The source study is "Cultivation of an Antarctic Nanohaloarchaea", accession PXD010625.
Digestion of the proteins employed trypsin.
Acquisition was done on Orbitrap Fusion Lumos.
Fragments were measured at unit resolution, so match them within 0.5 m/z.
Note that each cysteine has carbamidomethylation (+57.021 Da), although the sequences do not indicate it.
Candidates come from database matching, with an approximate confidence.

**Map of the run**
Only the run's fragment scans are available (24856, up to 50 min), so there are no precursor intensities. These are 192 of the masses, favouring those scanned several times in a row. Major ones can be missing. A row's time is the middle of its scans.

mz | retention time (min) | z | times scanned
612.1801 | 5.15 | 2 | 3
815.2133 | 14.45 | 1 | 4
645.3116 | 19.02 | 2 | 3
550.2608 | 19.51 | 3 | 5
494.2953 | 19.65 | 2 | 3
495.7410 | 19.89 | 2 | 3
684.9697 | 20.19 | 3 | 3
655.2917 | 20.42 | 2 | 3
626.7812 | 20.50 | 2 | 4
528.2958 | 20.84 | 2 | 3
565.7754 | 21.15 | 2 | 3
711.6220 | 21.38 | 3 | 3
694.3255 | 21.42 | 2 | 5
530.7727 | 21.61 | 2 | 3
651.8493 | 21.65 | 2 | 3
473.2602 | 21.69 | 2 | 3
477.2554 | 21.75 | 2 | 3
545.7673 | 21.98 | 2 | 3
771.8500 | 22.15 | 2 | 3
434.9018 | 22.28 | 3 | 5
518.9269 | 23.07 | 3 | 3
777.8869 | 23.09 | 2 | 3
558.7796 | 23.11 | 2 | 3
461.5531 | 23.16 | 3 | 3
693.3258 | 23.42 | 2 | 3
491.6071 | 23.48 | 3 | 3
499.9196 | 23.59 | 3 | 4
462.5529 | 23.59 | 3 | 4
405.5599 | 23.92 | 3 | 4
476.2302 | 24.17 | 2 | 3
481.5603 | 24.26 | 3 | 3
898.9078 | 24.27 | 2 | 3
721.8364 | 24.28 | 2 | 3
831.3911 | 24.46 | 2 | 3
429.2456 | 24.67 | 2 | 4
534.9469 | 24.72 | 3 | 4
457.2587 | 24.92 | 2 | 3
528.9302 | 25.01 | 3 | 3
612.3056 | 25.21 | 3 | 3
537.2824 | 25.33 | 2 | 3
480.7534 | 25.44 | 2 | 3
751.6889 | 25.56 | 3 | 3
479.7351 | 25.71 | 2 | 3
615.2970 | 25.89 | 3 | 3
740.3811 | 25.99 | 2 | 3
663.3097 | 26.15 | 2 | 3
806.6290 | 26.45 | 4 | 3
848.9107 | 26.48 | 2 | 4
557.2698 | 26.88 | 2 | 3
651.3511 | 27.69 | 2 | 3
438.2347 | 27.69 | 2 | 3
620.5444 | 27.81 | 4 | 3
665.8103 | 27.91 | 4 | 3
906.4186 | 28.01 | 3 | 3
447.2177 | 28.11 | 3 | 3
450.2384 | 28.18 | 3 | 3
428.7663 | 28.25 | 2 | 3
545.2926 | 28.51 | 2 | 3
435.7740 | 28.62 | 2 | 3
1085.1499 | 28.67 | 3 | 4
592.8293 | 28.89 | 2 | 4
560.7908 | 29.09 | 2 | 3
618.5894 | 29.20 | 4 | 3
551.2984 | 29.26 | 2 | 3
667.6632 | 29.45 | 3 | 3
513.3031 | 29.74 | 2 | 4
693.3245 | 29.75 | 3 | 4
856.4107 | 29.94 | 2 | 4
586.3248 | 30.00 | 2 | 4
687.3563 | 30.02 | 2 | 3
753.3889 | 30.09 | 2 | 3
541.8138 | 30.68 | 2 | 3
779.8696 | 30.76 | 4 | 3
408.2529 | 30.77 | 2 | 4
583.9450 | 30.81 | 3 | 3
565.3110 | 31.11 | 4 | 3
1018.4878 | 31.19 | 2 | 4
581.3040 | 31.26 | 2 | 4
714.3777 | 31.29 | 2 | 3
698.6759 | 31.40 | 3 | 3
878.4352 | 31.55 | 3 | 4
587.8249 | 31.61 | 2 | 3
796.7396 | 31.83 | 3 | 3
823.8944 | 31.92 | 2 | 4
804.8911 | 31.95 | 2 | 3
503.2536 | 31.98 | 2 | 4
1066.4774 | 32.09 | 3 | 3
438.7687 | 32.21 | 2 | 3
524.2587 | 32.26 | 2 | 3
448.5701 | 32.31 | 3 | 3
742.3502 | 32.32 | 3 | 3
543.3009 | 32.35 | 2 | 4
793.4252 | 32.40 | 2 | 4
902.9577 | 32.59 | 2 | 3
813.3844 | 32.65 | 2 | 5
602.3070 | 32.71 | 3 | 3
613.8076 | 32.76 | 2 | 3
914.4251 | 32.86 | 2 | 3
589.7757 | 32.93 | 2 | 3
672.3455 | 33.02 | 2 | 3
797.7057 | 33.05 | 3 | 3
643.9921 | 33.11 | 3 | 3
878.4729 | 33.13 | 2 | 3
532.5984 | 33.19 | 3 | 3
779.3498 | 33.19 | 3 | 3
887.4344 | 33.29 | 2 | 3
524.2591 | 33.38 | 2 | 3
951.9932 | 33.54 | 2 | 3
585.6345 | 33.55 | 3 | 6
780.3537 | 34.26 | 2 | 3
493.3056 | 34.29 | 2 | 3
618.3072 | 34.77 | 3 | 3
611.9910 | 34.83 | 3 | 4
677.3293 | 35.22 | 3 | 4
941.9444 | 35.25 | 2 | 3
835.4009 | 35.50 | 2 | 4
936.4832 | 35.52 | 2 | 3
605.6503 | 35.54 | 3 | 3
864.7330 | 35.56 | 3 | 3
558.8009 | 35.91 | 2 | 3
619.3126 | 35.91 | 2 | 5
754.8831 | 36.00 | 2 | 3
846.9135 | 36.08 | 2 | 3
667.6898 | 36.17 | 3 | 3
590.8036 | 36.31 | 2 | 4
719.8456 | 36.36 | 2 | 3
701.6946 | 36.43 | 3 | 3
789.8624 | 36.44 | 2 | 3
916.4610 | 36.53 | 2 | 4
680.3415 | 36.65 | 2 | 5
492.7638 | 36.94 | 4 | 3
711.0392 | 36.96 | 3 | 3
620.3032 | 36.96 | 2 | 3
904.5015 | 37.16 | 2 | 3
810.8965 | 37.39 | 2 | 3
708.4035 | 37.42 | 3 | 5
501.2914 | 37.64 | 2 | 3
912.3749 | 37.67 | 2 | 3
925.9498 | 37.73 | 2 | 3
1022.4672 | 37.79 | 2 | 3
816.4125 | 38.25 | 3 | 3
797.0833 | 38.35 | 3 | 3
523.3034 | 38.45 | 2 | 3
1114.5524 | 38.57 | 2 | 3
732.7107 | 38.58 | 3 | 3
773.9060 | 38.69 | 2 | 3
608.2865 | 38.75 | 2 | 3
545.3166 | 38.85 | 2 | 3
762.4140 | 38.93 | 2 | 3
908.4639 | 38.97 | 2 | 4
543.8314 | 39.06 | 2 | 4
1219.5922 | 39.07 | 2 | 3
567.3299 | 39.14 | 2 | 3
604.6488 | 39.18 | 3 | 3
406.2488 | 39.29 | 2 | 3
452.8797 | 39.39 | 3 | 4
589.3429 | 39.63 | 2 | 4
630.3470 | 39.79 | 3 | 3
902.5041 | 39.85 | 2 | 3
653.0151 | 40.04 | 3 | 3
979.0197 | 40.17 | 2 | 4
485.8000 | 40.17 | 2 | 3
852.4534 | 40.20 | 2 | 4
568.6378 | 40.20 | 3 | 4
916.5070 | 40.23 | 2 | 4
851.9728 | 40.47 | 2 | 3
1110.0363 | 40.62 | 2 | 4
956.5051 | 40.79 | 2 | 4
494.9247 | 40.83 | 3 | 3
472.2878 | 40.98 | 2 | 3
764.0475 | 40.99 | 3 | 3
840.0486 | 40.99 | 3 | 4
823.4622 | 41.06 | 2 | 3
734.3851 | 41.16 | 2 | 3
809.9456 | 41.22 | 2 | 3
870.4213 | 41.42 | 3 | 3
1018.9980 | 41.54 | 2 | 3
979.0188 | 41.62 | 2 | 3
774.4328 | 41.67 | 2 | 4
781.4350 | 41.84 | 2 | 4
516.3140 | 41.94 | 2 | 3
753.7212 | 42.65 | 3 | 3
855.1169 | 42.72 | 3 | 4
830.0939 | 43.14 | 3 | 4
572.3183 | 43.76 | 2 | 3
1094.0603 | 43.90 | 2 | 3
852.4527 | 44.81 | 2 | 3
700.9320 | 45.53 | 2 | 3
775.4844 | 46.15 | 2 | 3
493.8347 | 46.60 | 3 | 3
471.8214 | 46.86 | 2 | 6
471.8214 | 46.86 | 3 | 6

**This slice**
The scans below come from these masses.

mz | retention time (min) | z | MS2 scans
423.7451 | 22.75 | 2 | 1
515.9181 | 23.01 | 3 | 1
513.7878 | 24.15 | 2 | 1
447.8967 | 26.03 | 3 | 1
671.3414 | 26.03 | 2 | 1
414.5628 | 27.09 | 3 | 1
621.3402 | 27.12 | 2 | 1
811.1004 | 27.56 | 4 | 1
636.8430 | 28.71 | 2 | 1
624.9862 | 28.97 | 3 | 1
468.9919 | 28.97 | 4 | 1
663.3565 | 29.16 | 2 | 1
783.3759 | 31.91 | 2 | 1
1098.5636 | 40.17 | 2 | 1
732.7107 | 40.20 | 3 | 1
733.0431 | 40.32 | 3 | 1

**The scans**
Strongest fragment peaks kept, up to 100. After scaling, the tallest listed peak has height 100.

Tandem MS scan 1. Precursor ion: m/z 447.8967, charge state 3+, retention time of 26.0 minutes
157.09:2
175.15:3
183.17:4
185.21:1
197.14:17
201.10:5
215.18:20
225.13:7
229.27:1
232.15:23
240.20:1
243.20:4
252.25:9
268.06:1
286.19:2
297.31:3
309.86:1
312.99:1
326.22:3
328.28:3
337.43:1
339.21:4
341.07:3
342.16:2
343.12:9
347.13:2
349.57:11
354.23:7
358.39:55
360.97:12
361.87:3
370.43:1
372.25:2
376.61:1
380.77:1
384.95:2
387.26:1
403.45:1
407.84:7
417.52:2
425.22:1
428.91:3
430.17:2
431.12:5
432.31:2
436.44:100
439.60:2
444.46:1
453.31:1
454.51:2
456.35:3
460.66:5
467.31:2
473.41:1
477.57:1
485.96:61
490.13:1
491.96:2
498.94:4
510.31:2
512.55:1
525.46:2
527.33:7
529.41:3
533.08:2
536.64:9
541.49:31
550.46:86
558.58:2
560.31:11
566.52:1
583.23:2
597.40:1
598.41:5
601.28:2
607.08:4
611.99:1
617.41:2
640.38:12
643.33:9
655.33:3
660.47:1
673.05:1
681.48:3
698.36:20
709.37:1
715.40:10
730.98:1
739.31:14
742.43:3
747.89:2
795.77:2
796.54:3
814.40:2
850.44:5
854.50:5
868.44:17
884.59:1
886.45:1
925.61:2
Labelled peaks:
* 175.15 = y1 +R
* 232.15 = y2 +G
* 252.25 = y4²⁺ +RD
* 715.40 = y6 +PD
* 358.39 = y6²⁺
* 407.84 = y7²⁺ +V
* 436.44 = y8²⁺ +G
* 485.96 = y9²⁺ +V
* 550.46 = y10²⁺ +E
* 607.08 = y11²⁺ +I
* 243.20 = b2 +EI
* 698.36 = y6-NH3
* 541.49 = y10-H2O²⁺
* 225.13 = b2-H2O
* 215.18 = a2 or y2-NH3
* 349.57 = y6-H2O²⁺ or y6-NH3²⁺
Best candidate: EIEVGVPDRDGR
Confidence: 99%

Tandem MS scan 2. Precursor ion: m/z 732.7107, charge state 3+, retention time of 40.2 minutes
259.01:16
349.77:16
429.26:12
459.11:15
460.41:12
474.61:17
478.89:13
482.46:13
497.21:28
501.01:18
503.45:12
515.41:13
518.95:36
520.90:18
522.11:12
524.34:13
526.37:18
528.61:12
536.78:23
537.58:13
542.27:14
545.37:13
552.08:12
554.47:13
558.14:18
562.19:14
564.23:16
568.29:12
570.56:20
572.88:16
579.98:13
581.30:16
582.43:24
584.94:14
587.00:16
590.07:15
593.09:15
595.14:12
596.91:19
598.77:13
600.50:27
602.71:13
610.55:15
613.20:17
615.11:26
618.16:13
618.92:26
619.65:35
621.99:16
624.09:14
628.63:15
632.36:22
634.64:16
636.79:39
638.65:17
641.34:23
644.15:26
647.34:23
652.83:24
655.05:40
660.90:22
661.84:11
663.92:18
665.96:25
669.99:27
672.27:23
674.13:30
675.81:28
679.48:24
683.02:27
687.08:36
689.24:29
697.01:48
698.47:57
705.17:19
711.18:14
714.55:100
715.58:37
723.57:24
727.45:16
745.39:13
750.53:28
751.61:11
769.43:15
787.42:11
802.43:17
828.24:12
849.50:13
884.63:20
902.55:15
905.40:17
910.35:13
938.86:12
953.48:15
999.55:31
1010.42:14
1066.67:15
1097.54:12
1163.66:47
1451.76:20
Labelled peaks:
* 698.47 = y6
* 769.43 = y7 +A
* 884.63 = y8 +D
* 999.55 = y9 +D
* 1451.76 = y13
* 497.21 = b5
* 745.39 = b7 +TF
* 714.55 = b13²⁺
Best candidate: GQLPTTFPELLDDAPTDLPR
Confidence: 90%

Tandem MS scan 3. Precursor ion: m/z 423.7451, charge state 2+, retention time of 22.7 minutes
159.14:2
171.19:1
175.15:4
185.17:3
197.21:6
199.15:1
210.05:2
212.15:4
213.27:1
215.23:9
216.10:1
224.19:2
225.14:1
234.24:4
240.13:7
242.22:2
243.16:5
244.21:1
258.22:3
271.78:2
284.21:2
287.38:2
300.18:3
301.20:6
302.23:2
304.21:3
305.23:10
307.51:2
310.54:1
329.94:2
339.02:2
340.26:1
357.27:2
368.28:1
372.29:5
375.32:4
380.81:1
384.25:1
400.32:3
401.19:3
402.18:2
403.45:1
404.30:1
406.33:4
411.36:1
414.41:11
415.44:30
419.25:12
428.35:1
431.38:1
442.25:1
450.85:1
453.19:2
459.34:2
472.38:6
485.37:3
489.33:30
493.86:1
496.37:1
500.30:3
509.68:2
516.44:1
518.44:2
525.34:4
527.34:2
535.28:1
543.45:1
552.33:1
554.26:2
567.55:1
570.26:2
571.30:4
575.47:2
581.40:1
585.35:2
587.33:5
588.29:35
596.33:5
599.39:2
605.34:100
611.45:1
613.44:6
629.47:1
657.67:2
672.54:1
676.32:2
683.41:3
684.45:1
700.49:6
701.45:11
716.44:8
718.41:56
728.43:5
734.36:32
Labelled peaks:
* 234.24 = y2 +SK
* 305.23 = y3 +A
* 419.25 = y4 +N
* 605.34 = y5 +W
* 718.41 = y6 +L
* 242.22 = b2 +KL
* 613.44 = b5 +WNA
* 401.19 = y4-H2O
* 587.33 = y5-H2O
* 588.29 = y5-NH3
* 701.45 = y6-NH3
* 525.34 = b4-NH3
* 596.33 = b5-NH3
* 683.41 = b6-NH3
* 400.32 = a3
* 159.14 = W immonium
* 684.45 = b6-NH3 isotope
Best candidate: KLWNASK
Confidence: 80%
Competing matches: KIWNASK [10%]

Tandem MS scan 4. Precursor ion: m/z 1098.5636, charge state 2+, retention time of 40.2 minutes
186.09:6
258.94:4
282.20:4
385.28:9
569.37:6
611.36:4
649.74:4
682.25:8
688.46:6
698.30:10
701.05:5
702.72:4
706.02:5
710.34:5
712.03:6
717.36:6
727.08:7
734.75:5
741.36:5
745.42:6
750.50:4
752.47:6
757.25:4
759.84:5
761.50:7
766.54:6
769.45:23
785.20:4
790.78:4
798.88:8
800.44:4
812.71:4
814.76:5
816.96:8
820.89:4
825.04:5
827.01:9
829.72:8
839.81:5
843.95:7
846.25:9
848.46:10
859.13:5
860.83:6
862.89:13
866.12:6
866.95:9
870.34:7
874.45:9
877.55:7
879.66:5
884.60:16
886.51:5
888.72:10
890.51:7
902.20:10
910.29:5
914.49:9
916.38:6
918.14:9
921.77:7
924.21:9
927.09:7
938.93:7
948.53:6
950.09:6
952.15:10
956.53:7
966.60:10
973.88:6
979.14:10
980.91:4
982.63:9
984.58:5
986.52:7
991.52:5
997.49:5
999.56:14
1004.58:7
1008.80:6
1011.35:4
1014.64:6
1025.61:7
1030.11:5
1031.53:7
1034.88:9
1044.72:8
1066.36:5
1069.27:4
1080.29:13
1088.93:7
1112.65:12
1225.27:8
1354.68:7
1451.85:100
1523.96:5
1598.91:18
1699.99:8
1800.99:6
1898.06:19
Same neutral mass as scan 2, in a different charge state and at about the same time. The peaks in common include that scan's b7, y6, y7, y8, y9 and y13.
Labelled peaks:
* 385.28 = y3 +LPR
* 698.30 = y6 +PTD
* 769.45 = y7 +A
* 884.60 = y8 +D
* 999.56 = y9 +D
* 1112.65 = y10 +L
* 1354.68 = y12 +EL
* 1451.85 = y13 +P
* 1598.91 = y14 +F
* 1699.99 = y15 +T
* 1800.99 = y16 +T
* 1898.06 = y17 +P
* 186.09 = b2 +GQ
* 745.42 = b7
* 752.47 = y7-NH3
* 282.20 = b3-NH3
Best candidate: GQLPTTFPELLDDAPTDLPR
Confidence: 99%

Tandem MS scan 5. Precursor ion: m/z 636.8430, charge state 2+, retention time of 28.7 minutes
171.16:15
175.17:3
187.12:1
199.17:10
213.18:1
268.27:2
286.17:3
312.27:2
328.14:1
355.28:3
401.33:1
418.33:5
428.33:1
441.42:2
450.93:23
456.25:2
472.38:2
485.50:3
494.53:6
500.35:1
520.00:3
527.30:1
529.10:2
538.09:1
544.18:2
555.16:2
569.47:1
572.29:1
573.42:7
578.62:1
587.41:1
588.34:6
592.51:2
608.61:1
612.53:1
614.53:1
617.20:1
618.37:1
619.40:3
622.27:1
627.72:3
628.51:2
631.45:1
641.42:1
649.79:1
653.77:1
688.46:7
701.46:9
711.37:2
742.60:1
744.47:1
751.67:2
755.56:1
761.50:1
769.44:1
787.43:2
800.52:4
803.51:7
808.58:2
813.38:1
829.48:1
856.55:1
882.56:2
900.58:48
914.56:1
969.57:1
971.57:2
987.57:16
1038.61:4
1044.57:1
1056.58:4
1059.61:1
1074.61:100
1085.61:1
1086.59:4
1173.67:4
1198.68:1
Labelled peaks:
* 175.17 = y1 +R
* 472.38 = y4 +ALI
* 573.42 = y5 +T
* 688.46 = y6 +D
* 803.51 = y7 +D
* 900.58 = y8 +P
* 450.93 = y8²⁺
* 987.57 = y9 +S
* 494.53 = y9²⁺
* 1074.61 = y10 +S
* 1173.67 = y11 +V
* 199.17 = b2 +VV
* 286.17 = b3 +S
* 1056.58 = y10-H2O
* 268.27 = b3-H2O
* 355.28 = b4-H2O
* 171.16 = a2
Best candidate: VVSSPDDTALIR
Confidence: 99%

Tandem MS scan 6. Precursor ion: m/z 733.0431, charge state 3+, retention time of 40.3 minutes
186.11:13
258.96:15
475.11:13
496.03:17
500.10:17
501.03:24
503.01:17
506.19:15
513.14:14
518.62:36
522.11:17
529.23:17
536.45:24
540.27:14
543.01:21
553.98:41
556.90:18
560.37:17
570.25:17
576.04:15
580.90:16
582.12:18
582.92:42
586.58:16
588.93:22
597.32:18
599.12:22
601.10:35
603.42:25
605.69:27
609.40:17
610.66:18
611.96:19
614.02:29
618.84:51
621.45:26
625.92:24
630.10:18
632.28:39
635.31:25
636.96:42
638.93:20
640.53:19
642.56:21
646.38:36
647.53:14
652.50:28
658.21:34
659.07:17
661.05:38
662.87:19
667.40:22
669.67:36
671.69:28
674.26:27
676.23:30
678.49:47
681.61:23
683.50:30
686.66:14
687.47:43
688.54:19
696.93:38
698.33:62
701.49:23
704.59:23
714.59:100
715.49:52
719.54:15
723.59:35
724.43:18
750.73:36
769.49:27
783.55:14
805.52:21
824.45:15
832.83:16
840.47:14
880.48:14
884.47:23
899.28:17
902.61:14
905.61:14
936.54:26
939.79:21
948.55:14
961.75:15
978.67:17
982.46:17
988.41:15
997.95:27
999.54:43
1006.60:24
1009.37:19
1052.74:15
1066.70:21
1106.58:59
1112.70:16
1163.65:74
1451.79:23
Labelled peaks:
* 500.10 = y4
* 601.10 = y5 +T
* 698.33 = y6 +P
* 769.49 = y7 +A
* 884.47 = y8 +D
* 999.54 = y9 +D
* 1112.70 = y10 +L
* 556.90 = y10²⁺
* 1451.79 = y13 +PEL
* 186.11 = b2 +GQ
* 543.01 = b10²⁺
* 714.59 = b13²⁺ +LDD
* 824.45 = b8-H2O
Best candidate: GQLPTTFPELLDDAPTDLPR via the M+1 peak
Confidence: 90%

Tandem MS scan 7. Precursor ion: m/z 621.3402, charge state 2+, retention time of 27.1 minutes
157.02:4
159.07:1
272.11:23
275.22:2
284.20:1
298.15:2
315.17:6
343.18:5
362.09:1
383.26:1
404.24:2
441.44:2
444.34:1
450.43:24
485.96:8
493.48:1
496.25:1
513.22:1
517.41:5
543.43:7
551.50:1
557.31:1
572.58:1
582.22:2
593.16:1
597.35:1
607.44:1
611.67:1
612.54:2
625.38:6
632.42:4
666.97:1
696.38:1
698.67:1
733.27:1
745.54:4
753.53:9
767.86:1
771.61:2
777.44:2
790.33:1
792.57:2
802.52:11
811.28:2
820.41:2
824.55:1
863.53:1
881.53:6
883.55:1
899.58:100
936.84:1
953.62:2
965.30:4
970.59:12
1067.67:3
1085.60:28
Labelled peaks:
* 275.22 = y2 +KK
* 517.41 = y4 +LE
* 632.42 = y5 +D
* 745.54 = y6 +I
* 802.52 = y7 +G
* 899.58 = y8 +P
* 450.43 = y8²⁺
* 970.59 = y9 +A
* 485.96 = y9²⁺
* 1085.60 = y10 +D
* 543.43 = y10²⁺
* 157.02 = b2 +GV
* 272.11 = b3 +D
* 343.18 = b4 +A
* 881.53 = y8-H2O
* 441.44 = y8-H2O²⁺
* 820.41 = b9-H2O
* 315.17 = a4
* 612.54 = parent-H2O²⁺
Best candidate: GVDAPGIDLEKK
Confidence: 99%

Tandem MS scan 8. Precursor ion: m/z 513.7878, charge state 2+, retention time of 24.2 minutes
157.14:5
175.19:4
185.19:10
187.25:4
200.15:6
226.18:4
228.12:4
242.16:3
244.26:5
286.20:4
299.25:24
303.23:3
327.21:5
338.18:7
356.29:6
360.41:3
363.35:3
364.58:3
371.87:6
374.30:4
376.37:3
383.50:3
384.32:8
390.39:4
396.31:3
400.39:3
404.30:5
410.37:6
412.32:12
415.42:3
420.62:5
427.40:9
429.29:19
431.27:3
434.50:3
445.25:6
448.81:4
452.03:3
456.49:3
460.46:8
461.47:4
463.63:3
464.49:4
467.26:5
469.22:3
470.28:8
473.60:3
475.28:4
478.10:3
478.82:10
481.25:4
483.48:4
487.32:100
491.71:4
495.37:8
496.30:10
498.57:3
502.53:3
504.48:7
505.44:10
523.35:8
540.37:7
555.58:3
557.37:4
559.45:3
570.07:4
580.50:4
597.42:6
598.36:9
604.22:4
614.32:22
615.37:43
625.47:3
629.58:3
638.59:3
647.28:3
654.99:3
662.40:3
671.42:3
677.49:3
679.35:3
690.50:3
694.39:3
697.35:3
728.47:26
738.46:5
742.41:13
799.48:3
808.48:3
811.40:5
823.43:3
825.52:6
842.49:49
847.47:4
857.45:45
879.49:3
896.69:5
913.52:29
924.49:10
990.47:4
Labelled peaks:
* 175.19 = y1 +R
* 487.32 = y5
* 615.37 = y6 +Q
* 728.47 = y7 +L
* 842.49 = y8 +N
* 913.52 = y9 +A
* 185.19 = b2 +IA
* 299.25 = b3 +N
* 412.32 = b4 +L
* 540.37 = b5 +Q
* 694.39 = b7 +PG
* 470.28 = y5-NH3
* 598.36 = y6-NH3
* 825.52 = y8-NH3
* 523.35 = b5-NH3
* 677.49 = b7-NH3
* 384.32 = a4
Best candidate: IANLQPGGTR
Confidence: 99%

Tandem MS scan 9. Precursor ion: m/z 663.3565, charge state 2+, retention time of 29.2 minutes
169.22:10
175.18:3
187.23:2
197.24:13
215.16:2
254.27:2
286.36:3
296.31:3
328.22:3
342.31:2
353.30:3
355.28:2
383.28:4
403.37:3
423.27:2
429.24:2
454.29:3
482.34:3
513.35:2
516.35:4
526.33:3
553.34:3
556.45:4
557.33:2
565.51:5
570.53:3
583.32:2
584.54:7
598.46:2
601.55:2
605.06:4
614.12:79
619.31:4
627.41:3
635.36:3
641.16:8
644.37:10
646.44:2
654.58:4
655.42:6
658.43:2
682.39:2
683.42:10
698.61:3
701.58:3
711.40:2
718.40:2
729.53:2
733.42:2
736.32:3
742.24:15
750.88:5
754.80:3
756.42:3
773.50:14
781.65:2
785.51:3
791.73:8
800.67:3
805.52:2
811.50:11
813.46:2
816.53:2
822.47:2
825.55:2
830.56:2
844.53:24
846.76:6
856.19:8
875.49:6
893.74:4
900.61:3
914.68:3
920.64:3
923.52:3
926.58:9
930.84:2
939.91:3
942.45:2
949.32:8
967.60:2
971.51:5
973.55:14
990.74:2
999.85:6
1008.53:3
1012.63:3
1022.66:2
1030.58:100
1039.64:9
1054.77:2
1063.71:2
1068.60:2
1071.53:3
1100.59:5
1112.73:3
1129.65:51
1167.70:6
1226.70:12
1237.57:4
Labelled peaks:
* 175.18 = y1 +R
* 403.37 = y3 +VE
* 516.35 = y4 +I
* 644.37 = y5 +Q
* 773.50 = y6 +E
* 844.53 = y7 +A
* 973.55 = y8 +E
* 1030.58 = y9 +G
* 1129.65 = y10 +V
* 1226.70 = y11 +P
* 614.12 = y11²⁺
* 197.24 = b2 +VP
* 296.31 = b3 +V
* 353.30 = b4 +G
* 482.34 = b5 +E
* 553.34 = b6 +A
* 682.39 = b7 +E
* 923.52 = b9 +QI
* 1022.66 = b10 +V
* 627.41 = y5-NH3
* 756.42 = y6-NH3
* 1012.63 = y9-H2O
* 169.22 = a2
* 454.29 = a5
Best candidate: VPVGEAEQIVER
Confidence: 99%

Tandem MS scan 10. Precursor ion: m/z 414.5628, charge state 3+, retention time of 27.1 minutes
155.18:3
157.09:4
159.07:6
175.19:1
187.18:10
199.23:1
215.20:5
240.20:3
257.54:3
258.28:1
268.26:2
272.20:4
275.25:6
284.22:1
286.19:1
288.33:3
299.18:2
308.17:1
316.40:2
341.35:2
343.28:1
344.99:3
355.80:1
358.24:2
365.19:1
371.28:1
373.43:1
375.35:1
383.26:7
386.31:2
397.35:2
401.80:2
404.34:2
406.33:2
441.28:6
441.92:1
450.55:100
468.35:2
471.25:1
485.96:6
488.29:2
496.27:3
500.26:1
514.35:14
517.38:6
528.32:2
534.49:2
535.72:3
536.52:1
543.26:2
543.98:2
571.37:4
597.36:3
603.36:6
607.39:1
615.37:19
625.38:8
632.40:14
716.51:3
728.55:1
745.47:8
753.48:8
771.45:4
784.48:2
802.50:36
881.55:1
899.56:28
Same neutral mass as scan 7, at another charge and at about the same time. Recurring here: scan 7's y2, y4, y5, y6, y7, y8, y8²⁺ and y9²⁺.
Labelled peaks:
* 275.25 = y2 +KK
* 404.34 = y3 +E
* 517.38 = y4 +L
* 632.40 = y5 +D
* 745.47 = y6 +I
* 802.50 = y7 +G
* 899.56 = y8 +P
* 450.55 = y8²⁺
* 485.96 = y9²⁺ +A
* 157.09 = b2 +GV
* 272.20 = b3 +D
* 386.31 = y3-H2O
* 615.37 = y5-NH3
* 784.48 = y7-H2O
* 240.20 = b6-H2O²⁺
Best candidate: GVDAPGIDLEKK
Confidence: 99%

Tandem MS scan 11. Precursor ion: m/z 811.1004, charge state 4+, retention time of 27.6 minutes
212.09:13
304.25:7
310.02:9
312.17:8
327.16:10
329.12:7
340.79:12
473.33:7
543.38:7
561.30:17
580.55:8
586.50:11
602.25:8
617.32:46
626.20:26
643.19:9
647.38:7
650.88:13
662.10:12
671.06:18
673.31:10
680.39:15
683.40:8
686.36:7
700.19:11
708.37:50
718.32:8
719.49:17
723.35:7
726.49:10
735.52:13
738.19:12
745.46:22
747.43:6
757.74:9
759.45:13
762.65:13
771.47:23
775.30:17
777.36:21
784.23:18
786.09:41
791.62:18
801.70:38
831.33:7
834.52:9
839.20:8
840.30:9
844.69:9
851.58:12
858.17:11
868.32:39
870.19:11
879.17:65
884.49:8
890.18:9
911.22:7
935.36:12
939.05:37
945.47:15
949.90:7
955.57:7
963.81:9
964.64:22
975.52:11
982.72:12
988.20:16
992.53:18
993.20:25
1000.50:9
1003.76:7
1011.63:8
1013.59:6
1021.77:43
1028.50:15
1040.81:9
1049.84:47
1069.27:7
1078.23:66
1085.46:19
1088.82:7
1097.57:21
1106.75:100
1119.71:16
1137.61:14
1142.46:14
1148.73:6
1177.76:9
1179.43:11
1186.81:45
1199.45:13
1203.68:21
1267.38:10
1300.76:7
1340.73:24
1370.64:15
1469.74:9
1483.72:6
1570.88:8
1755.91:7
Labelled peaks:
* 304.25 = y2 +ER
* 617.32 = y5 +PSE
* 745.46 = y6 +K
* 945.47 = y8 +TV
* 473.33 = y8²⁺
* 1203.68 = y10 +EE
* 602.25 = y10²⁺
* 1340.73 = y11 +H
* 671.06 = y11²⁺
* 1469.74 = y12 +E
* 735.52 = y12²⁺
* 1570.88 = y13 +T
* 786.09 = y13²⁺
* 879.17 = y14²⁺ +W
* 586.50 = y14³⁺
* 643.19 = y16³⁺ +GL
* 992.53 = y17²⁺ +G
* 1049.84 = y19²⁺ +GG
* 700.19 = y19³⁺
* 1078.23 = y20²⁺ +G
* 1106.75 = y21²⁺ +G
* 738.19 = y21³⁺
* 1186.81 = y22²⁺ +C
* 791.62 = y22³⁺
* 561.30 = b5
* 708.37 = b6 +F
* 868.32 = b7 +C
* 1028.50 = b8 +C
* 1085.46 = b9 +G
* 1142.46 = b10 +G
* 1199.45 = b11 +G
* 1370.64 = b14 +GGG
* 1483.72 = b15 +L
* 1069.27 = y20-H2O²⁺
* 1097.57 = y21-H2O²⁺
* 1177.76 = y22-H2O²⁺
* 680.39 = a6
Best candidate: SRDDSFCCGGGGGGLWTEHEETVKPSEER via the M+2 peak
Confidence: 99%

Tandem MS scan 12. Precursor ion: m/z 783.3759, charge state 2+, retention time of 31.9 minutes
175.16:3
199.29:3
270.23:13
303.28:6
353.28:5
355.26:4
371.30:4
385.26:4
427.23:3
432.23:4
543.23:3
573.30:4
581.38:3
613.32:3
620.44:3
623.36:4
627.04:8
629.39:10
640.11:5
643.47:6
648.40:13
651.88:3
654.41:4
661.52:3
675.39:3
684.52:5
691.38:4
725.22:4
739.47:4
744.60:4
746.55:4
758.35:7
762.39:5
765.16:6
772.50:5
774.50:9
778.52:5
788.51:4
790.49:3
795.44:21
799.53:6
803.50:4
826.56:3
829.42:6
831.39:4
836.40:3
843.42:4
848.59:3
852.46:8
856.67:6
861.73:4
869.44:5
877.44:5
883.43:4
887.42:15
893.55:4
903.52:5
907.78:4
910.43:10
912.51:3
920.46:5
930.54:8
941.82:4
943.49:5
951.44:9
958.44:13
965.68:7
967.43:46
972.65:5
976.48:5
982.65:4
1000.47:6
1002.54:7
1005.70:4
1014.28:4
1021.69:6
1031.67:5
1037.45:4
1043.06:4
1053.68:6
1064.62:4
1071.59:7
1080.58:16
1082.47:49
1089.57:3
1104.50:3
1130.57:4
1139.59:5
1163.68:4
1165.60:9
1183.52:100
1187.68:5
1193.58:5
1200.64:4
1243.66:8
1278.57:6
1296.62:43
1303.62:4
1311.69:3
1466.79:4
Labelled peaks:
* 175.16 = y1 +R
* 303.28 = y2 +Q
* 432.23 = y3 +E
* 648.40 = y5 +SE
* 795.44 = y6 +F
* 910.43 = y7 +D
* 967.43 = y8 +G
* 1082.47 = y9 +D
* 1183.52 = y10 +T
* 1296.62 = y11 +L
* 1466.79 = y13 +GI
* 270.23 = b3 +VGI
* 1165.60 = y10-H2O
* 1278.57 = y11-H2O
* 581.38 = b6-H2O
* 355.26 = a4
* 774.50 = parent-H2O²⁺
Best candidate: VGILTDGDFSEEQR
Confidence: 99%

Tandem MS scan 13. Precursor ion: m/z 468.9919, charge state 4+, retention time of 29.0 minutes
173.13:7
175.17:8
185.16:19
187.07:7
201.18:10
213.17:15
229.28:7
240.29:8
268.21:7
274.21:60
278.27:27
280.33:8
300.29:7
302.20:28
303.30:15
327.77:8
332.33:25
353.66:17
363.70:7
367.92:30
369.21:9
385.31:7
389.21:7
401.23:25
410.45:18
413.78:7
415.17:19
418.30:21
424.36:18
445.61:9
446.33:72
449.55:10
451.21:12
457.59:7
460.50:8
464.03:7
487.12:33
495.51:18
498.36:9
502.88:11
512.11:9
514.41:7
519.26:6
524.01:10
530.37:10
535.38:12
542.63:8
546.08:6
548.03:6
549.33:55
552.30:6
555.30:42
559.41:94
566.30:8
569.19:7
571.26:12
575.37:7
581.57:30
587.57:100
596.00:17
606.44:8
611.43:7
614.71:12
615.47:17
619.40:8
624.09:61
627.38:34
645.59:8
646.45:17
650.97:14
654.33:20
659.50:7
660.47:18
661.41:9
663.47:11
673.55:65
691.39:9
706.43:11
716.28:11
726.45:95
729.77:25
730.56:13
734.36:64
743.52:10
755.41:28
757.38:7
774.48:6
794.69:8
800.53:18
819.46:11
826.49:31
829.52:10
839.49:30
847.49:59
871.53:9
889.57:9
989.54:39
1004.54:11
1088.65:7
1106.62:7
Labelled peaks:
* 175.17 = y1 +R
* 418.30 = y4 +DGA
* 555.30 = y5 +H
* 278.27 = y5²⁺
* 654.33 = y6 +V
* 327.77 = y6²⁺
* 755.41 = y7 +T
* 826.49 = y8 +A
* 413.78 = y8²⁺
* 989.54 = y9 +Y
* 495.51 = y9²⁺
* 559.41 = y10²⁺ +K
* 624.09 = y11²⁺ +E
* 673.55 = y12²⁺ +V
* 487.12 = y13³⁺ +L
* 794.69 = y14²⁺ +E
* 549.33 = y15³⁺ +G
* 587.57 = y16³⁺ +D
* 415.17 = b4
* 627.38 = b6 +LV
* 401.23 = y4-NH3
* 268.21 = b3-H2O
* 650.97 = b12-H2O²⁺
* 201.18 = a2
Best candidate: IDGELVEKYATVHDGAR
Confidence: 99%

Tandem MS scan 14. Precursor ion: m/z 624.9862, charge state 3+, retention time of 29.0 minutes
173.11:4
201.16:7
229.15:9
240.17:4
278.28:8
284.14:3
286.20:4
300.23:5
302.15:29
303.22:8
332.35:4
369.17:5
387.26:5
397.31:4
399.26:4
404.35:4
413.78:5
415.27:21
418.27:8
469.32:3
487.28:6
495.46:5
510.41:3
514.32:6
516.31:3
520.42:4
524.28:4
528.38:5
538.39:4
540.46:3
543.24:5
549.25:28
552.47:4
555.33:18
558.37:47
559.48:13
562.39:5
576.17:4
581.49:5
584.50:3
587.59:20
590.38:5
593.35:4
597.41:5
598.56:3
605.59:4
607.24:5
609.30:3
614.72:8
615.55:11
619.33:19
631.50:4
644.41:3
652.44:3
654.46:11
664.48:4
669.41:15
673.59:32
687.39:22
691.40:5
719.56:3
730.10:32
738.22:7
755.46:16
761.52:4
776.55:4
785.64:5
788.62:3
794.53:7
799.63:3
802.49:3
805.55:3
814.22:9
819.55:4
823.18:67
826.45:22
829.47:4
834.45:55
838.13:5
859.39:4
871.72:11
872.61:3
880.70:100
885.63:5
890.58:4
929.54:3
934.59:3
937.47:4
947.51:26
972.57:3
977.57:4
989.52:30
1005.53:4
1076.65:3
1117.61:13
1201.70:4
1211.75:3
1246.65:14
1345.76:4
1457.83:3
The same neutral mass as scan 13, at another charge and at about the same time. Shared peaks include that scan's y8, y8²⁺, y9, y9²⁺, y12²⁺, y14²⁺, y15³⁺ and y16³⁺.
Labelled peaks:
* 303.22 = y3 +GAR
* 418.27 = y4 +D
* 555.33 = y5 +H
* 654.46 = y6 +V
* 755.46 = y7 +T
* 826.45 = y8 +A
* 413.78 = y8²⁺
* 989.52 = y9 +Y
* 495.46 = y9²⁺
* 1117.61 = y10 +K
* 1246.65 = y11 +E
* 1345.76 = y12 +V
* 673.59 = y12²⁺
* 730.10 = y13²⁺ +L
* 794.53 = y14²⁺ +E
* 823.18 = y15²⁺ +G
* 549.25 = y15³⁺
* 880.70 = y16²⁺ +D
* 587.59 = y16³⁺
* 229.15 = b2 +ID
* 415.27 = b4 +GE
* 528.38 = b5 +L
* 871.72 = y16-H2O²⁺
* 201.16 = a2
* 814.22 = y15-H2O²⁺ or b15²⁺
* 619.33 = parent-H2O³⁺
Best candidate: IDGELVEKYATVHDGAR
Confidence: 99%

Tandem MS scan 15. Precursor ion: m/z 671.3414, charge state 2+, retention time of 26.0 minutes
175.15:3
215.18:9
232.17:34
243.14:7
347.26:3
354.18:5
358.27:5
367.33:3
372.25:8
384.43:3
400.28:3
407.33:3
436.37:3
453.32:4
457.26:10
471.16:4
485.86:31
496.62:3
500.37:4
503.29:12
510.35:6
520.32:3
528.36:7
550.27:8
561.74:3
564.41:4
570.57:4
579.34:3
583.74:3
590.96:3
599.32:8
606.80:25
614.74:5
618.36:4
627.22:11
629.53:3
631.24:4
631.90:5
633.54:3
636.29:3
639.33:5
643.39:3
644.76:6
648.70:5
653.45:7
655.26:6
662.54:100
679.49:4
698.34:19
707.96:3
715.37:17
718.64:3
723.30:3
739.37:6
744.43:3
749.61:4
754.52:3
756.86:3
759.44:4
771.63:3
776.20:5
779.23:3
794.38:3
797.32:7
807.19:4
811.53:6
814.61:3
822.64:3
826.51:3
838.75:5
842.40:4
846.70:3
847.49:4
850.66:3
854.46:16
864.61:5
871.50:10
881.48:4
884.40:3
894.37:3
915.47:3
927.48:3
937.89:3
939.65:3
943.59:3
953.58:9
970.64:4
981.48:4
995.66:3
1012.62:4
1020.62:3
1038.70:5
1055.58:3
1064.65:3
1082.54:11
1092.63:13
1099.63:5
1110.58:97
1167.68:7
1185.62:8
Same neutral mass as scan 1, in a different charge state and at about the same time. Shared peaks include that scan's b2, y1, y2, y6, y9²⁺ and y11²⁺.
Labelled peaks:
* 175.15 = y1 +R
* 232.17 = y2 +G
* 347.26 = y3 +D
* 503.29 = y4 +R
* 618.36 = y5 +D
* 715.37 = y6 +P
* 871.50 = y8 +GV
* 485.86 = y9²⁺ +V
* 1099.63 = y10 +E
* 606.80 = y11²⁺ +I
* 243.14 = b2 +EI
* 372.25 = b3 +E
* 528.36 = b5 +VG
* 627.22 = b6 +V
* 995.66 = b9 +PDR
* 1110.58 = b10 +D
* 1167.68 = b11 +G
* 698.34 = y6-NH3
* 854.46 = y8-NH3
* 953.58 = y9-NH3
* 354.18 = b3-H2O
* 453.32 = b4-H2O
* 510.35 = b5-H2O
* 1092.63 = b10-H2O
* 500.37 = a5
* 599.32 = a6
* 215.18 = a2 or y2-NH3
* 1082.54 = y10-NH3 or a10
* 662.54 = parent-H2O²⁺
Best candidate: EIEVGVPDRDGR
Confidence: 99%

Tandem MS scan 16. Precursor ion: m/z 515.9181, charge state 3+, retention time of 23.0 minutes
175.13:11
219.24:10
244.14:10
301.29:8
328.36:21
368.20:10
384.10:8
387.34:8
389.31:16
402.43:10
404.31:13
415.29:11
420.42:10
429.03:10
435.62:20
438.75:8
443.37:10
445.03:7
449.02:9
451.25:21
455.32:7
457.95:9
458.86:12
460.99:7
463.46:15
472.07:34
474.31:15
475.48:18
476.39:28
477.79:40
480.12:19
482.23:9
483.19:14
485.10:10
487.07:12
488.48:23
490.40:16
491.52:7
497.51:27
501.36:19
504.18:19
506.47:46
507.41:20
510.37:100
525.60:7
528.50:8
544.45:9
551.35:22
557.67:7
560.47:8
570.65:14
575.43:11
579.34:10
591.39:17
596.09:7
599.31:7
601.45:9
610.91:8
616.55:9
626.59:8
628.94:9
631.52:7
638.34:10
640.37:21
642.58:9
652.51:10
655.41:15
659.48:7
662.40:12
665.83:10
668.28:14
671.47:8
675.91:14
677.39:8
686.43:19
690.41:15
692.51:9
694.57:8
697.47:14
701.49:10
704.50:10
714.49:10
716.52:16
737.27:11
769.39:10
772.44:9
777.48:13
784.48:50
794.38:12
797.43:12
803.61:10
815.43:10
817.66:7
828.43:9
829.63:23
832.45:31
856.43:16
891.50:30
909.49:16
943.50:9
Labelled peaks:
* 175.13 = y1 +R
* 655.41 = y5
* 769.39 = y6 +N
* 856.43 = y7 +S
* 429.03 = y7²⁺
* 477.79 = y12³⁺
* 591.39 = b5
* 690.41 = b6 +V
* 777.48 = b7 +S
* 891.50 = b8 +N
* 579.34 = b10²⁺ +HE
* 686.43 = b12²⁺ +VD
* 244.14 = a2
* 389.31 = y3 or b7²⁺
* 628.94 = b11²⁺ or y11-H2O²⁺
Best candidate: DRFATVSNHEVDR
Confidence: 99%

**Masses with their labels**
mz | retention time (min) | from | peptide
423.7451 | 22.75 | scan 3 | KLWNASK (I or L uncertain)
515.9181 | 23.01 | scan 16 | DRFATVSNHEVDR
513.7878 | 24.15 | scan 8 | IANLQPGGTR
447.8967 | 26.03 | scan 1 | EIEVGVPDRDGR
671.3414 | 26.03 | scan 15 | EIEVGVPDRDGR
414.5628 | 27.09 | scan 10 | GVDAPGIDLEKK
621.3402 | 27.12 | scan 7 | GVDAPGIDLEKK
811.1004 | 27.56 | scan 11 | SRDDSFCCGGGGGGLWTEHEETVKPSEER via the M+2 peak
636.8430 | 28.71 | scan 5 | VVSSPDDTALIR
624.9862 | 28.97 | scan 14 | IDGELVEKYATVHDGAR
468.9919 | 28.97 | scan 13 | IDGELVEKYATVHDGAR
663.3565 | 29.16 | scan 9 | VPVGEAEQIVER
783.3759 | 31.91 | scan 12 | VGILTDGDFSEEQR
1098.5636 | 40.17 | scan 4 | GQLPTTFPELLDDAPTDLPR
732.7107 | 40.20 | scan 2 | GQLPTTFPELLDDAPTDLPR
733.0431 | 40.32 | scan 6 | GQLPTTFPELLDDAPTDLPR via the M+1 peak